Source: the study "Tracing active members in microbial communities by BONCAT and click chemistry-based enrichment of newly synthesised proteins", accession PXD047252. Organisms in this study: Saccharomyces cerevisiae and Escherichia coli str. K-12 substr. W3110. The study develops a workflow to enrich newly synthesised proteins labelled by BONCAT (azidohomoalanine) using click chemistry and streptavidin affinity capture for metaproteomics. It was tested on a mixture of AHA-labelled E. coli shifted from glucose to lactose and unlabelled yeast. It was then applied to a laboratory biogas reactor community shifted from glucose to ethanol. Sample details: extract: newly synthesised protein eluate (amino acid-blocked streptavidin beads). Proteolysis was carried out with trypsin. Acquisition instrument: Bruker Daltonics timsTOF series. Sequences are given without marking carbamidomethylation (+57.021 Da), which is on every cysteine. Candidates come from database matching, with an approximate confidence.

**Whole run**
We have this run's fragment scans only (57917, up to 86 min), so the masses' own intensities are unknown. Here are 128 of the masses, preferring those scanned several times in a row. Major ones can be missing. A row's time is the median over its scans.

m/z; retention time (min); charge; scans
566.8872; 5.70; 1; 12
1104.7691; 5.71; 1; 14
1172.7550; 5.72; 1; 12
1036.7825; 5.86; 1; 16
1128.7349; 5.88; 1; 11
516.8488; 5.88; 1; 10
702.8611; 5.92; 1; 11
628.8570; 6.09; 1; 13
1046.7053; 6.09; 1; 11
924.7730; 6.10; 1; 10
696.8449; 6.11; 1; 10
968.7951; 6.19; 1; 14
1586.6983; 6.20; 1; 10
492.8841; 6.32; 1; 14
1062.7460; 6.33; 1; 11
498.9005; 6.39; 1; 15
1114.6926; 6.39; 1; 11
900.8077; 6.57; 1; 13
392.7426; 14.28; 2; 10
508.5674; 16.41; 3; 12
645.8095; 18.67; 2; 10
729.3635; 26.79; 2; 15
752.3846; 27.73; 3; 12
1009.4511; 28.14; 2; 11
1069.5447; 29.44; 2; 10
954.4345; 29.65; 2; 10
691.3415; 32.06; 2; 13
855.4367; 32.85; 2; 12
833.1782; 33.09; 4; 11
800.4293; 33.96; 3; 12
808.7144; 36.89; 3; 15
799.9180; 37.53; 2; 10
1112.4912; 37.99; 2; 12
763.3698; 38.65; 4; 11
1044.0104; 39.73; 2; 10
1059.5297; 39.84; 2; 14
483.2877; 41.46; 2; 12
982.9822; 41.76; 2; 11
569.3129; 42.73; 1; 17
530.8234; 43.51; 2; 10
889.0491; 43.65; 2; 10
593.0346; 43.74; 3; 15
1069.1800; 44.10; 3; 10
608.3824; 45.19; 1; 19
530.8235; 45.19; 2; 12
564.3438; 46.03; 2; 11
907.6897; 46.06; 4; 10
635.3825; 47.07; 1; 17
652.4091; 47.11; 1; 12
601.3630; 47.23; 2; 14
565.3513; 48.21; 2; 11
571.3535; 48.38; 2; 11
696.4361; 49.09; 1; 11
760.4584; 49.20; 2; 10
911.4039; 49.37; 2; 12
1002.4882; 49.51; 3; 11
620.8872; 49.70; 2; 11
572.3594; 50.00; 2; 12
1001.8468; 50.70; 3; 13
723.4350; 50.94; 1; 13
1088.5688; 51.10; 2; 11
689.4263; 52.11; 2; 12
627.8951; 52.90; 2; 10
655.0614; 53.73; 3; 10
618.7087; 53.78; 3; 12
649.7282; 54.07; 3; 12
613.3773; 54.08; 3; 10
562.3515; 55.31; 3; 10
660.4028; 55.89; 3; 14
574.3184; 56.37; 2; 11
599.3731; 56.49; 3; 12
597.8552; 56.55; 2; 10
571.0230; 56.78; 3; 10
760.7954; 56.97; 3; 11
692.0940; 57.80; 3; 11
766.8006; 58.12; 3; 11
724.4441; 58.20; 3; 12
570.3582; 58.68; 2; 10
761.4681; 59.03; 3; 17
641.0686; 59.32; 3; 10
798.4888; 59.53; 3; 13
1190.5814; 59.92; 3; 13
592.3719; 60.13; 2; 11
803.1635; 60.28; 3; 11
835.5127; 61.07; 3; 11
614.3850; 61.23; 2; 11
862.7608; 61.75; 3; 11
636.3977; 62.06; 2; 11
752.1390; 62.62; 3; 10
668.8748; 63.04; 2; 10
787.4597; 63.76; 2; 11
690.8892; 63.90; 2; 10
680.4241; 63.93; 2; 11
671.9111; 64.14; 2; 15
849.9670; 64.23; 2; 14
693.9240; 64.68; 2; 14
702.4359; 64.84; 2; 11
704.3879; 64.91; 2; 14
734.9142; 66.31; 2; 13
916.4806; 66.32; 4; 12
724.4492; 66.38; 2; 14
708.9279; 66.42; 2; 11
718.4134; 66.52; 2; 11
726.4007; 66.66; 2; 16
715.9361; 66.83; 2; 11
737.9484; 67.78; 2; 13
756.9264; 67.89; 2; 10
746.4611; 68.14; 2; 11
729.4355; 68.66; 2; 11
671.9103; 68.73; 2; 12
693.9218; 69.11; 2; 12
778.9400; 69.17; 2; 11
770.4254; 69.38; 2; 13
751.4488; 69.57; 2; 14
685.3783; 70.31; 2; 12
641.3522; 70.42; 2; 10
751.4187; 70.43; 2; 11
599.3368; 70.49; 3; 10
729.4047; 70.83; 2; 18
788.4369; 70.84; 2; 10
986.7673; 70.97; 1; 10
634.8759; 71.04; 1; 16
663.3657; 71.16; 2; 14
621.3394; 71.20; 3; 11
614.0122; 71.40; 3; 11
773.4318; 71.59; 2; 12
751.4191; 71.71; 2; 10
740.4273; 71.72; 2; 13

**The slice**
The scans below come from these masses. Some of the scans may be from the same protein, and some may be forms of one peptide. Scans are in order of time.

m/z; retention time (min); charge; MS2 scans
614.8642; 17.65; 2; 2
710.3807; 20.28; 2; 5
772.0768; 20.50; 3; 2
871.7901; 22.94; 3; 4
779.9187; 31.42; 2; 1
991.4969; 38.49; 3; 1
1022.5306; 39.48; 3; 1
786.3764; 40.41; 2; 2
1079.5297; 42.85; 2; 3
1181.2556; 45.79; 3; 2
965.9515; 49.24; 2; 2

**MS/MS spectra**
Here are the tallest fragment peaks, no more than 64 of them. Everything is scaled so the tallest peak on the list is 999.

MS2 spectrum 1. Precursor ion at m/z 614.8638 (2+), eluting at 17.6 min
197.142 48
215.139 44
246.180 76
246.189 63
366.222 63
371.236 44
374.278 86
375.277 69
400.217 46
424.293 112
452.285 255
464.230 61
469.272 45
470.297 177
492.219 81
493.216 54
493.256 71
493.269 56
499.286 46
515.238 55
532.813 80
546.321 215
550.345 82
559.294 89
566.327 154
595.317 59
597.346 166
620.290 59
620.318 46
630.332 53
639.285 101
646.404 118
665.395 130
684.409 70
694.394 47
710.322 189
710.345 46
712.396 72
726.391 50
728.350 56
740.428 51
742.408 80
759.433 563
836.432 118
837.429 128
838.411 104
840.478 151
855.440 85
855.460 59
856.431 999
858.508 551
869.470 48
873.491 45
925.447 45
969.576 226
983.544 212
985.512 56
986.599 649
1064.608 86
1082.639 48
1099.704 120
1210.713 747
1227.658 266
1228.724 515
Rank 1: ELKVNVGDKVK (confidence 0.99)
Source protein: Dihydrolipoyllysine-residue acetyltransferase component of pyruvate dehydrogenase complex (aceF, P06959)
Peak annotations: 246.180 [y2], 374.278 [y3], 546.321 [y5], 759.433 [y7], 858.508 [y8], 986.599 [y9], 1099.704 [y10], 550.345 [y10++], 371.236 [b3], 470.297 [b4], 740.428 [b7], 855.460 [b8], 983.544 [b9], 1082.639 [b10], 742.408 [y7-NH3], 840.478 [y8-H2O], 969.576 [y9-NH3], 452.285 [b4-H2O], 566.327 [b5-H2O], 665.395 [b6-H2O], 1064.608 [b10-H2O], 532.813 [b10-H2O++], 215.139 [a2], 1228.724 [precursor], 400.217 [internal-VGDK]

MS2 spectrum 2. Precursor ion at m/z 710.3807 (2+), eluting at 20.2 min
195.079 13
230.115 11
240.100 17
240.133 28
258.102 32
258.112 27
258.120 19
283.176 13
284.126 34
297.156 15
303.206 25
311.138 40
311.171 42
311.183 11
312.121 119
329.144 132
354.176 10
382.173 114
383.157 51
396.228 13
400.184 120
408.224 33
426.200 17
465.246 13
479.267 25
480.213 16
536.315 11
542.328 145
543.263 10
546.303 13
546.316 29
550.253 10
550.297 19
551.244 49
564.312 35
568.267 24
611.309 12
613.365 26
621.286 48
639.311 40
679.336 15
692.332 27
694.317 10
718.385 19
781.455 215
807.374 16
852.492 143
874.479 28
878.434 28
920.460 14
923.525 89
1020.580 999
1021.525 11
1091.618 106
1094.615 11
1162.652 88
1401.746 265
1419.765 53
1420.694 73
Rank 1: QEAAPAAAPAPAAGVK (confidence 0.99)
Source protein: Dihydrolipoyllysine-residue acetyltransferase component of pyruvate dehydrogenase complex (aceF, P06959)
Peak annotations: 303.206 [y3], 542.328 [y6], 613.365 [y7], 781.455 [y9], 852.492 [y10], 923.525 [y11], 1020.580 [y12], 1091.618 [y13], 546.316 [y13++], 1162.652 [y14], 258.112 [b2], 329.144 [b3], 400.184 [b4], 568.267 [b6], 639.311 [b7], 878.434 [b10], 240.100 [b2-H2O], 311.138 [b3-H2O], 312.121 [b3-NH3], 382.173 [b4-H2O], 383.157 [b4-NH3], 480.213 [b5-NH3], 550.253 [b6-H2O], 551.244 [b6-NH3], 692.332 [b8-H2O], 230.115 [a2], 611.309 [a7], 1419.765 [precursor], 240.133 [internal-AAP], 297.156 [internal-PAAG], 311.171 [internal-AAPA], 408.224 [internal-PAAAP], 465.246 [internal-PAPAAG]

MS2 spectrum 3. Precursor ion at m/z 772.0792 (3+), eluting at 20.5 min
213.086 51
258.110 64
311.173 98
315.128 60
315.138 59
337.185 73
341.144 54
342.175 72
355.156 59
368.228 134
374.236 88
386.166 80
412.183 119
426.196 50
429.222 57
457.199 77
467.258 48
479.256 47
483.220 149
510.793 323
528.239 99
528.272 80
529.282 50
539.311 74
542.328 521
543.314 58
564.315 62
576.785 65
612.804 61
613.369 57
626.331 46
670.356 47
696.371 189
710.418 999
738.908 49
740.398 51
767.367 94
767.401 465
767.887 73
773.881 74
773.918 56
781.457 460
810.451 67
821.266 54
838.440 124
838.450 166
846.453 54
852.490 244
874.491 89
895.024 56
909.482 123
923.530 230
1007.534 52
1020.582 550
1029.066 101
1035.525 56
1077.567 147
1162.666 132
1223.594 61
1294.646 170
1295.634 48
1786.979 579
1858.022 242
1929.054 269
Relative to scan 2, this peptide measures about 894.47 Da heavier. Recurring here: scan 2's y6, y7, y9, y10, y11, y12 and y14. Shifted by that mass: that scan's b3 to 1223.594 (b14 here), b4 to 1294.646 (b15 here).
Rank 1: GEAGAAAPAAKQEAAPAAAPAPAAGVK (confidence 0.99)
Source protein: Dihydrolipoyllysine-residue acetyltransferase component of pyruvate dehydrogenase complex (aceF, P06959)
Peak annotations: 374.236 [y4], 542.328 [y6], 613.369 [y7], 710.418 [y8], 781.457 [y9], 852.490 [y10], 923.530 [y11], 1020.582 [y12], 510.793 [y12++], 1162.666 [y14], 1786.979 [y20], 1858.022 [y21], 1929.054 [y22], 1029.066 [y24++], 258.110 [b3], 315.128 [b4], 386.166 [b5], 457.199 [b6], 528.239 [b7], 767.367 [b10], 576.785 [b13++], 1223.594 [b14], 1294.646 [b15], 767.401 [b18++], 311.173 [internal-AAAP], 337.185 [internal-APAP], 368.228 [internal-PAAK]

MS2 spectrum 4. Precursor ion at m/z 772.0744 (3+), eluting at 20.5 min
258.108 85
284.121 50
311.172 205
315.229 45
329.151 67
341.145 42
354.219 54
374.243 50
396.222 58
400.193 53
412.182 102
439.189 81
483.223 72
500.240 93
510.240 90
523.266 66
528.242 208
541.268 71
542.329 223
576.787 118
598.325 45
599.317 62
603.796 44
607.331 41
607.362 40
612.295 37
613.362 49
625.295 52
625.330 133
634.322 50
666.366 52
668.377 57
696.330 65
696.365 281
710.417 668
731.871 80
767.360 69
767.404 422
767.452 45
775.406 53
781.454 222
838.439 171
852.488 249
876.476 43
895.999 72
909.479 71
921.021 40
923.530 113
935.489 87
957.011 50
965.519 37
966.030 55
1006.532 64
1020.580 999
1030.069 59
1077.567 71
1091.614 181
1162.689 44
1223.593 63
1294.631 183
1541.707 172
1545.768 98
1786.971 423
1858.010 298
The same precursor as scan 3 and at about the same time. Shared peaks include that scan's y7, y8, y9, y10, y11, y12, y20 and y21.
Rank 1: GEAGAAAPAAKQEAAPAAAPAPAAGVK (confidence 0.99)
Source protein: Dihydrolipoyllysine-residue acetyltransferase component of pyruvate dehydrogenase complex (aceF, P06959)
Peak annotations: 374.243 [y4], 542.329 [y6], 613.362 [y7], 710.417 [y8], 781.454 [y9], 852.488 [y10], 923.530 [y11], 1020.580 [y12], 1091.614 [y13], 1786.971 [y20], 1858.010 [y21], 258.108 [b3], 528.242 [b7], 625.295 [b8], 696.330 [b9], 767.360 [b10], 576.787 [b13++], 1223.593 [b14], 612.295 [b14++], 1294.631 [b15], 731.871 [b17++], 935.489 [b22++], 439.189 [b6-H2O], 603.796 [b14-NH3++], 311.172 [internal-AAAP], 396.222 [internal-PAAGV], 625.330 [internal-PAAKQE]

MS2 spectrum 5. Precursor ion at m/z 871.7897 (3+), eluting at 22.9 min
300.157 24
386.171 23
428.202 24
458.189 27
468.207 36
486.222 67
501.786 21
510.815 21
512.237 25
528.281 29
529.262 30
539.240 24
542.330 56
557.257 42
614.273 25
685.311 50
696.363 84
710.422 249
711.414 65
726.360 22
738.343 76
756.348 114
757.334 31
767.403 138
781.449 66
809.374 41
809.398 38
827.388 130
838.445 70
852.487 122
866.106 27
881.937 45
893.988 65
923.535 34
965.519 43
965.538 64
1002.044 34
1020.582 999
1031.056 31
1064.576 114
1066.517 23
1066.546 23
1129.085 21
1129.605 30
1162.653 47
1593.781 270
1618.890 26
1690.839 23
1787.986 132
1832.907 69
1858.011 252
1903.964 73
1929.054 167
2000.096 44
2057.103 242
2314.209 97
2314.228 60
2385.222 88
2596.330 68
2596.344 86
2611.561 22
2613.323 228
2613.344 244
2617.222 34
Compared with scan 3, this peptide measures about 299.13 Da heavier. Recurring here: scan 3's y8, y9, y10, y11, y12, y14, y21 and y22. Shifted by that mass: that scan's b4 to 614.273 (b7 here), b5 to 685.311 (b8 here), b6 to 756.348 (b9 here), b7 to 827.388 (b10 here), b10 to 1066.517 (b13 here).
Rank 1: EVAGEAGAAAPAAKQEAAPAAAPAPAAGVK (confidence 0.99)
Source protein: Dihydrolipoyllysine-residue acetyltransferase component of pyruvate dehydrogenase complex (aceF, P06959)
Peak annotations: 542.330 [y6], 710.422 [y8], 781.449 [y9], 852.487 [y10], 923.535 [y11], 1020.582 [y12], 1162.653 [y14], 1618.890 [y18], 893.988 [y20++], 1858.011 [y21], 1929.054 [y22], 2000.096 [y23], 2057.103 [y24], 1064.576 [y25++], 1129.085 [y26++], 2314.209 [y27], 2385.222 [y28], 300.157 [b3], 486.222 [b5], 557.257 [b6], 614.273 [b7], 685.311 [b8], 756.348 [b9], 827.388 [b10], 1066.517 [b13], 726.360 [b16++], 1593.781 [b18], 1690.839 [b19], 1832.907 [b21], 1903.964 [b22], 468.207 [b5-H2O], 539.240 [b6-H2O], 738.343 [b9-H2O], 809.374 [b10-H2O], 529.262 [a6], 866.106 [precursor-NH3+++], 2613.344 [precursor]

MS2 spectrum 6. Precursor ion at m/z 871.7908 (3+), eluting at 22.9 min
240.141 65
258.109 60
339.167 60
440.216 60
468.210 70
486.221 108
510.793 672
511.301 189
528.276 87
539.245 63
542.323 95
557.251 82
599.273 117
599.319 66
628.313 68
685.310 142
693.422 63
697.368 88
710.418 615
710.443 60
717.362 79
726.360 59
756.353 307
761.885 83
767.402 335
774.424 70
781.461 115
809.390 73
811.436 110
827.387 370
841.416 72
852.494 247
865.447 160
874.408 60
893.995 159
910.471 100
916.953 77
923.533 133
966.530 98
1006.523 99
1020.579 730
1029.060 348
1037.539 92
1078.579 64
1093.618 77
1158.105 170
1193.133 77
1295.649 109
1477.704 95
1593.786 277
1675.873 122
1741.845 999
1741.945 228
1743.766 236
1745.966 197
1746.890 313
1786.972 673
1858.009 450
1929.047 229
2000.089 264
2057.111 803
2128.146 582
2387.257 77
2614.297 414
The same precursor as scan 5 and at about the same time. Shared peaks include scan 5's y10, y11, y12, y20++, y21, y22, y23 and y24.
Rank 1: EVAGEAGAAAPAAKQEAAPAAAPAPAAGVK (confidence 0.99)
Source protein: Dihydrolipoyllysine-residue acetyltransferase component of pyruvate dehydrogenase complex (aceF, P06959)
Peak annotations: 542.323 [y6], 710.418 [y8], 781.461 [y9], 852.494 [y10], 923.533 [y11], 1020.579 [y12], 510.793 [y12++], 774.424 [y17++], 1786.972 [y20], 893.995 [y20++], 1858.009 [y21], 1929.047 [y22], 2000.089 [y23], 2057.111 [y24], 1029.060 [y24++], 2128.146 [y25], 1193.133 [y28++], 486.221 [b5], 557.251 [b6], 685.310 [b8], 756.353 [b9], 827.387 [b10], 726.360 [b16++], 761.885 [b17++], 1593.786 [b18], 916.953 [b21++], 339.167 [b4-H2O], 468.210 [b5-H2O], 539.245 [b6-H2O], 809.390 [b10-H2O], 717.362 [b16-H2O++], 258.109 [internal-QE]

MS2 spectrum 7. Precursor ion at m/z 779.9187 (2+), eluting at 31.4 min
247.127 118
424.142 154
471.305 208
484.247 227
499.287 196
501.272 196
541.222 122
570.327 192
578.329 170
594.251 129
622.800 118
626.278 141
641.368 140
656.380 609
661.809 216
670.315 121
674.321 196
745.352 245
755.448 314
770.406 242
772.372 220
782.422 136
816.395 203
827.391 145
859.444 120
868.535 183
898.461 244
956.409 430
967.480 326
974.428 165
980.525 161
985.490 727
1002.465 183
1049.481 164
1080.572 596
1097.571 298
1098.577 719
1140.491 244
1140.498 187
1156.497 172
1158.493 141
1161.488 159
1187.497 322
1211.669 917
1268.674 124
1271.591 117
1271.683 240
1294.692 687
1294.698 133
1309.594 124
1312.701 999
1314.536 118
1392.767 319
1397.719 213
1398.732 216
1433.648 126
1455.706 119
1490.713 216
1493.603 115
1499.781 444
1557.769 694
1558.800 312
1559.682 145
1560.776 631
Rank 1: VGDKVAAEQSLITVE (confidence 0.99)
Source protein: Dihydrolipoyllysine-residue acetyltransferase component of pyruvate dehydrogenase complex (aceF, P06959)
Peak annotations: 247.127 [y2], 499.287 [b5], 570.327 [b6], 641.368 [b7], 770.406 [b8], 898.461 [b9], 985.490 [b10], 1098.577 [b11], 1211.669 [b12], 1312.701 [b13], 967.480 [b10-H2O], 484.247 [b10-H2O++], 1080.572 [b11-H2O], 1294.698 [b13-H2O]

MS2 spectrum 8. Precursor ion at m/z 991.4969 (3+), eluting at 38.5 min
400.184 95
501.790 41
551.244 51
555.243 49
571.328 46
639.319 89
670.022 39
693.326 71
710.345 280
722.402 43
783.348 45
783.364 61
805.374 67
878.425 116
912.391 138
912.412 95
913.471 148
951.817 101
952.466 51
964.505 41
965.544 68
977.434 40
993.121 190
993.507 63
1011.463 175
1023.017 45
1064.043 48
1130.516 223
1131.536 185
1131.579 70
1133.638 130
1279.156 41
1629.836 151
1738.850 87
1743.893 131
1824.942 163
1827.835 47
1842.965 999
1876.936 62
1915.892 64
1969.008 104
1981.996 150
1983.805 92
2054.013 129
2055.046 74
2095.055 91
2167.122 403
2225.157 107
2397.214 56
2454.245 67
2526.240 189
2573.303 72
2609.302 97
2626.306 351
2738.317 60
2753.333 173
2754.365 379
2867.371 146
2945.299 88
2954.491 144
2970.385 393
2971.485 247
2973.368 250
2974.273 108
Compared with scan 2, this peptide measures about 1552.72 Da heavier. The peaks in common include that scan's b4, b7 and b10. Shifted by that mass: that scan's y6 to 2095.055 (y21 here), y12 to 2573.303 (y27 here).
Rank 1: QEAAPAAAPAPAAGVKEVNVPDIGGDEVEVT (confidence 0.90)
Source protein: Dihydrolipoyllysine-residue acetyltransferase component of pyruvate dehydrogenase complex (aceF, P06959)
Peak annotations: 1130.516 [y11], 2095.055 [y21], 2573.303 [y27], 400.184 [b4], 639.319 [b7], 710.345 [b8], 878.425 [b10], 1629.836 [b18], 1743.893 [b19], 1842.965 [b20], 2055.046 [b22], 2225.157 [b24], 2397.214 [b26], 2526.240 [b27], 2754.365 [b29], 2626.306 [y28-H2O], 551.244 [b6-NH3], 693.326 [b8-NH3], 1824.942 [b20-H2O], 913.471 [b20-NH3++], 555.243 [internal-PDIGGD]

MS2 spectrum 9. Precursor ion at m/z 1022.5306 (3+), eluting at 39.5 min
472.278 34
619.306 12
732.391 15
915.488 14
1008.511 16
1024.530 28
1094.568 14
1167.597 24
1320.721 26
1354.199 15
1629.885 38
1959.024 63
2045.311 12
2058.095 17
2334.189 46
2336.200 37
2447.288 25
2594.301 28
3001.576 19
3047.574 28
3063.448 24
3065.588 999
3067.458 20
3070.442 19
Rank 1: TGSLIM(ox)IFEVEGAAPAAAPAKQEAAAPAPAAK (confidence 0.90)
Source protein: Dihydrolipoyllysine-residue acetyltransferase component of pyruvate dehydrogenase complex (aceF, P06959)
Peak annotations: 1024.530 [y11], 1320.721 [y14], 915.488 [y21++], 1959.024 [y22], 2058.095 [y23], 2334.189 [y25], 1167.597 [y25++], 2447.288 [y26], 2594.301 [y27], 1354.199 [y28++], 472.278 [b5], 619.306 [b6], 732.391 [b7], 1008.511 [b9], 3065.588 [precursor]

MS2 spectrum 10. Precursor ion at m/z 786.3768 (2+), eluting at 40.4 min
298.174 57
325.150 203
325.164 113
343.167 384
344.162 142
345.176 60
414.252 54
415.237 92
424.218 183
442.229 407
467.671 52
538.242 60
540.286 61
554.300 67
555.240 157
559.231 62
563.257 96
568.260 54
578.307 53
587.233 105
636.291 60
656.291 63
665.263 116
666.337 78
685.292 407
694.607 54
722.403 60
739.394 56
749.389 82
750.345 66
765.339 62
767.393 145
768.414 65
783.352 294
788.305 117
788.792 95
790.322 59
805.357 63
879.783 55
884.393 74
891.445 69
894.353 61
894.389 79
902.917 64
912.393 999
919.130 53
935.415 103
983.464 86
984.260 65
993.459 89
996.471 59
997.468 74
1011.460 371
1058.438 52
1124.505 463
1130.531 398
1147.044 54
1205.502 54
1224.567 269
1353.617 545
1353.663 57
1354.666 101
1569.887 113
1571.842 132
Relative to scan 8, this peptide measures about 1400.73 Da lighter. The peaks in common include scan 8's y11. Shifted by that mass: that scan's b19 to 343.167 (b3 here), b20 to 442.229 (b4 here), b26 to 996.471 (b10 here), b29 to 1353.617 (b13 here).
Rank 1: EVNVPDIGGDEVEVT (confidence 0.85); else something unlisted (confidence 0.15)
Source protein: Dihydrolipoyllysine-residue acetyltransferase component of pyruvate dehydrogenase complex (aceF, P06959)
Peak annotations: 805.357 [y8], 1130.531 [y11], 343.167 [b3], 442.229 [b4], 767.393 [b7], 996.471 [b10], 1224.567 [b12], 1353.617 [b13], 325.150 [b3-H2O], 424.218 [b4-H2O], 636.291 [b6-H2O], 749.389 [b7-H2O], 739.394 [a7], 555.240 [internal-PDIGGD]

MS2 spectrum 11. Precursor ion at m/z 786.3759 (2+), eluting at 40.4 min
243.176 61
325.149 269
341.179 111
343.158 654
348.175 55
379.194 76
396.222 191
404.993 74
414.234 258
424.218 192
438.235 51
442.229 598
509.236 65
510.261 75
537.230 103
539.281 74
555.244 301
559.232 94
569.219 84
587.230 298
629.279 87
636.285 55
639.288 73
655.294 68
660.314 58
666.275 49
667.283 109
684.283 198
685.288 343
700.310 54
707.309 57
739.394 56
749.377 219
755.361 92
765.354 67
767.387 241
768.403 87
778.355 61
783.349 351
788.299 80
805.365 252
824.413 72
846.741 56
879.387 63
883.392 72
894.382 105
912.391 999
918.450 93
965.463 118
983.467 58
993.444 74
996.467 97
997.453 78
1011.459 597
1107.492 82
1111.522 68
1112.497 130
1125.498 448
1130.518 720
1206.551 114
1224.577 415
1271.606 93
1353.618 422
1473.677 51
Same precursor as scan 10 and at about the same time. Shared peaks include that scan's b3, b4, b7, b10, b12, b13, y8 and y11.
Rank 1: EVNVPDIGGDEVEVT (confidence 0.99)
Source protein: Dihydrolipoyllysine-residue acetyltransferase component of pyruvate dehydrogenase complex (aceF, P06959)
Peak annotations: 348.175 [y3], 805.365 [y8], 918.450 [y9], 1130.518 [y11], 343.158 [b3], 442.229 [b4], 539.281 [b5], 767.387 [b7], 824.413 [b8], 996.467 [b10], 1125.498 [b11], 1224.577 [b12], 1353.618 [b13], 1112.497 [y11-H2O], 325.149 [b3-H2O], 424.218 [b4-H2O], 749.377 [b7-H2O], 1107.492 [b11-H2O], 1206.551 [b12-H2O], 414.234 [a4], 739.394 [a7], 555.244 [internal-PDIGGD]

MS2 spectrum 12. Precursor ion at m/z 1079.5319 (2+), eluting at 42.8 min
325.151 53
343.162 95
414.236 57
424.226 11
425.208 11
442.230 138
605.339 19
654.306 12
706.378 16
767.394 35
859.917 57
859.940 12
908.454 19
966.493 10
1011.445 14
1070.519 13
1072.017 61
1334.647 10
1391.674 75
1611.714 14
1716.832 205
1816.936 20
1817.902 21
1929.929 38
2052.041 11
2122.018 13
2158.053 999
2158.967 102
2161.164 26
Relative to scan 10, this peptide measures about 586.31 Da heavier. Recurring here: that scan's b3, b4 and b7. Shifted by that mass: that scan's y8 to 1391.674 (y13 here), y11 to 1716.832 (y16 here).
Rank 1: EVNVPDIGGDEVEVTEVMVK (confidence 0.90)
Source protein: Dihydrolipoyllysine-residue acetyltransferase component of pyruvate dehydrogenase complex (aceF, P06959)
Peak annotations: 605.339 [y5], 706.378 [y6], 1334.647 [y12], 1391.674 [y13], 1716.832 [y16], 908.454 [y17++], 1929.929 [y18], 343.162 [b3], 442.230 [b4], 654.306 [b6], 767.394 [b7], 325.151 [b3-H2O], 424.226 [b4-H2O], 425.208 [b4-NH3], 414.236 [a4], 1070.519 [precursor-H2O++], 2158.053 [precursor]

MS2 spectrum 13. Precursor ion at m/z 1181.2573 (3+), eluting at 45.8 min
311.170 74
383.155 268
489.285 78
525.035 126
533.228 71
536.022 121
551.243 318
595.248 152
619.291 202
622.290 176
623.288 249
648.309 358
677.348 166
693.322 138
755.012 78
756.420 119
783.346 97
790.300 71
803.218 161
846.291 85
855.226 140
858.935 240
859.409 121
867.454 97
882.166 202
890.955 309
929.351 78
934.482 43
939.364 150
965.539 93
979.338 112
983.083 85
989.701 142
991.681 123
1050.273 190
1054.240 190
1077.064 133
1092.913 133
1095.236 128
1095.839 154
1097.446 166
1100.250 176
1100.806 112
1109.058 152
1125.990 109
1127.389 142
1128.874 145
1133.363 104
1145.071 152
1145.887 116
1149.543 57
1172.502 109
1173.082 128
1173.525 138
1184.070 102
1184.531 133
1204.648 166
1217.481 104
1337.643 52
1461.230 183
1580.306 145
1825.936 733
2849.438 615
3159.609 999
Rank 1: (pyro)-QEAAPAAAPAPAAGVKEVNVPDIGGDEVEVTEVMVK (confidence 0.60); else something unlisted (confidence 0.40)
Source protein: Dihydrolipoyllysine-residue acetyltransferase component of pyruvate dehydrogenase complex (aceF, P06959), if the peptide is right
Peak annotations: 934.482 [y8], 2849.438 [y28], 3159.609 [y32], 1580.306 [y32++], 383.155 [b4], 551.243 [b6], 622.290 [b7], 693.322 [b8], 1825.936 [b20], 533.228 [b6-H2O], 311.170 [internal-NVP]

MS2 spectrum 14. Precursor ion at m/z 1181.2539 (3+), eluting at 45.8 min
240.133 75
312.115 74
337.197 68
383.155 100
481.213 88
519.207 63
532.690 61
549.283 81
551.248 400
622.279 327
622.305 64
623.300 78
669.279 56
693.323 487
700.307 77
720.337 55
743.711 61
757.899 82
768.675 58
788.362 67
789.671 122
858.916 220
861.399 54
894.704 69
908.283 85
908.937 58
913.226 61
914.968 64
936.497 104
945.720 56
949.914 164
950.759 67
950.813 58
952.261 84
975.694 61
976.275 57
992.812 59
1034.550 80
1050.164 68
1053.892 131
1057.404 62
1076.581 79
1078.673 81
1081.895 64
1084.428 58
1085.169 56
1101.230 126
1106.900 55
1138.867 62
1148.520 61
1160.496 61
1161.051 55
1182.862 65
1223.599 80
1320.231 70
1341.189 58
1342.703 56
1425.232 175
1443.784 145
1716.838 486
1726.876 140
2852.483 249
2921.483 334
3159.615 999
Rank 1: (pyro)-QEAAPAAAPAPAAGVKEVNVPDIGGDEVEVTEVMVK (confidence 0.60); else something unlisted (confidence 0.40)
Source protein: Dihydrolipoyllysine-residue acetyltransferase component of pyruvate dehydrogenase complex (aceF, P06959), if the peptide is right
Peak annotations: 1716.838 [y16], 858.916 [y16++], 1341.189 [y26++], 1425.232 [y28++], 3159.615 [y32], 1101.230 [y34+++], 312.115 [b3], 383.155 [b4], 551.248 [b6], 622.279 [b7], 693.323 [b8], 861.399 [b10], 1726.876 [b19], 240.133 [internal-AAP]

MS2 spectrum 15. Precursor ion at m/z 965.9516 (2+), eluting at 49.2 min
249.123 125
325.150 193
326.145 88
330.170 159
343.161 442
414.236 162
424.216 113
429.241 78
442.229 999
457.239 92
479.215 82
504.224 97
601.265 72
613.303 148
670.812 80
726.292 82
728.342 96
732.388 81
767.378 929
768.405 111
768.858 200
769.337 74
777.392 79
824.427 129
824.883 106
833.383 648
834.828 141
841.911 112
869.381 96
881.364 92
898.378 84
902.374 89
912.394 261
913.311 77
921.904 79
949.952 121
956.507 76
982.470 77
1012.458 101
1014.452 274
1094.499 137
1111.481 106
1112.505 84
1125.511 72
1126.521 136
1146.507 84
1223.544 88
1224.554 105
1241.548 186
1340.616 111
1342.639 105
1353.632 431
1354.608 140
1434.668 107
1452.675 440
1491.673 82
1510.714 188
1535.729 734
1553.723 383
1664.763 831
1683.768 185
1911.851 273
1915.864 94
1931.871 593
Compared with scan 12, the neutral mass is about 227.16 Da lighter. Recurring here: that scan's b3, b4 and b7. Moved by the same mass: scan 12's y6 to 479.215 (y4 here).
Rank 1: EVNVPDIGGDEVEVTEVM (confidence 0.99)
Source protein: Dihydrolipoyllysine-residue acetyltransferase component of pyruvate dehydrogenase complex (aceF, P06959)
Peak annotations: 249.123 [y2], 479.215 [y4], 343.161 [b3], 442.229 [b4], 767.378 [b7], 824.427 [b8], 1125.511 [b11], 1224.554 [b12], 1353.632 [b13], 1452.675 [b14], 1553.723 [b15], 1146.507 [y11-H2O], 325.150 [b3-H2O], 424.216 [b4-H2O], 1434.668 [b14-H2O], 1535.729 [b15-H2O], 1664.763 [b16-H2O], 414.236 [a4]

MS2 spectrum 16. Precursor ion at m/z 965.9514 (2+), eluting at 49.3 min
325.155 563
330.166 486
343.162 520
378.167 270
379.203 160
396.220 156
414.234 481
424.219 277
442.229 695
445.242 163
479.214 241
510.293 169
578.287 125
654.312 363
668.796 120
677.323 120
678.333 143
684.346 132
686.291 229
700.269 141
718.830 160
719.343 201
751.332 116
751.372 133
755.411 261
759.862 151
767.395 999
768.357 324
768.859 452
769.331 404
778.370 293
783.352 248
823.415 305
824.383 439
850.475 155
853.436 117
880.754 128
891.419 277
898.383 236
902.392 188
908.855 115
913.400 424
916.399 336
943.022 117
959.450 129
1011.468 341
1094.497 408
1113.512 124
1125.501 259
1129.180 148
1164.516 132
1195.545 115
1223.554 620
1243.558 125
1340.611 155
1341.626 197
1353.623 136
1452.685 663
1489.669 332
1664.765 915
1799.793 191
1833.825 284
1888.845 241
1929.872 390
Same precursor as scan 15 and at about the same time. The peaks in common include that scan's b3, b4, b7, b11, b13, b14 and y4.
Rank 1: EVNVPDIGGDEVEVTEVM (confidence 0.90)
Source protein: Dihydrolipoyllysine-residue acetyltransferase component of pyruvate dehydrogenase complex (aceF, P06959)
Peak annotations: 378.167 [y3], 479.214 [y4], 578.287 [y5], 1164.516 [y11], 1489.669 [y14], 343.162 [b3], 442.229 [b4], 654.312 [b6], 767.395 [b7], 1125.501 [b11], 1353.623 [b13], 1452.685 [b14], 325.155 [b3-H2O], 424.219 [b4-H2O], 1664.765 [b16-H2O], 414.234 [a4], 330.166 [internal-EVT]

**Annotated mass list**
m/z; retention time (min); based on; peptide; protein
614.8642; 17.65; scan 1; ELKVNVGDKVK; aceF
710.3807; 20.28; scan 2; QEAAPAAAPAPAAGVK; aceF
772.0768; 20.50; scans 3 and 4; GEAGAAAPAAKQEAAPAAAPAPAAGVK; aceF
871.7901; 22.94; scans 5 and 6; EVAGEAGAAAPAAKQEAAPAAAPAPAAGVK; aceF
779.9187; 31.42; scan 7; VGDKVAAEQSLITVE; aceF
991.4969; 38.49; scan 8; QEAAPAAAPAPAAGVKEVNVPDIGGDEVEVT; aceF
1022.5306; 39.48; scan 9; TGSLIM(ox)IFEVEGAAPAAAPAKQEAAAPAPAAK; aceF
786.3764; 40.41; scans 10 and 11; EVNVPDIGGDEVEVT; aceF
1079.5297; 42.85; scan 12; EVNVPDIGGDEVEVTEVMVK; aceF
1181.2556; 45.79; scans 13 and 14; (pyro)-QEAAPAAAPAPAAGVKEVNVPDIGGDEVEVTEVMVK (uncertain); aceF, if the peptide is right
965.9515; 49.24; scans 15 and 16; EVNVPDIGGDEVEVTEVM; aceF

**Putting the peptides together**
- Scans 1, 2, 3, 4, 5, 6, 7, 8, 9, 10, 11, 12, 15 and 16: 10 peptides of Dihydrolipoyllysine-residue acetyltransferase component of pyruvate dehydrogenase complex (aceF, P06959). These scans cover residues 178-242 and 260-302 of its 630 residues. Scans 13 and 14 may belong here too.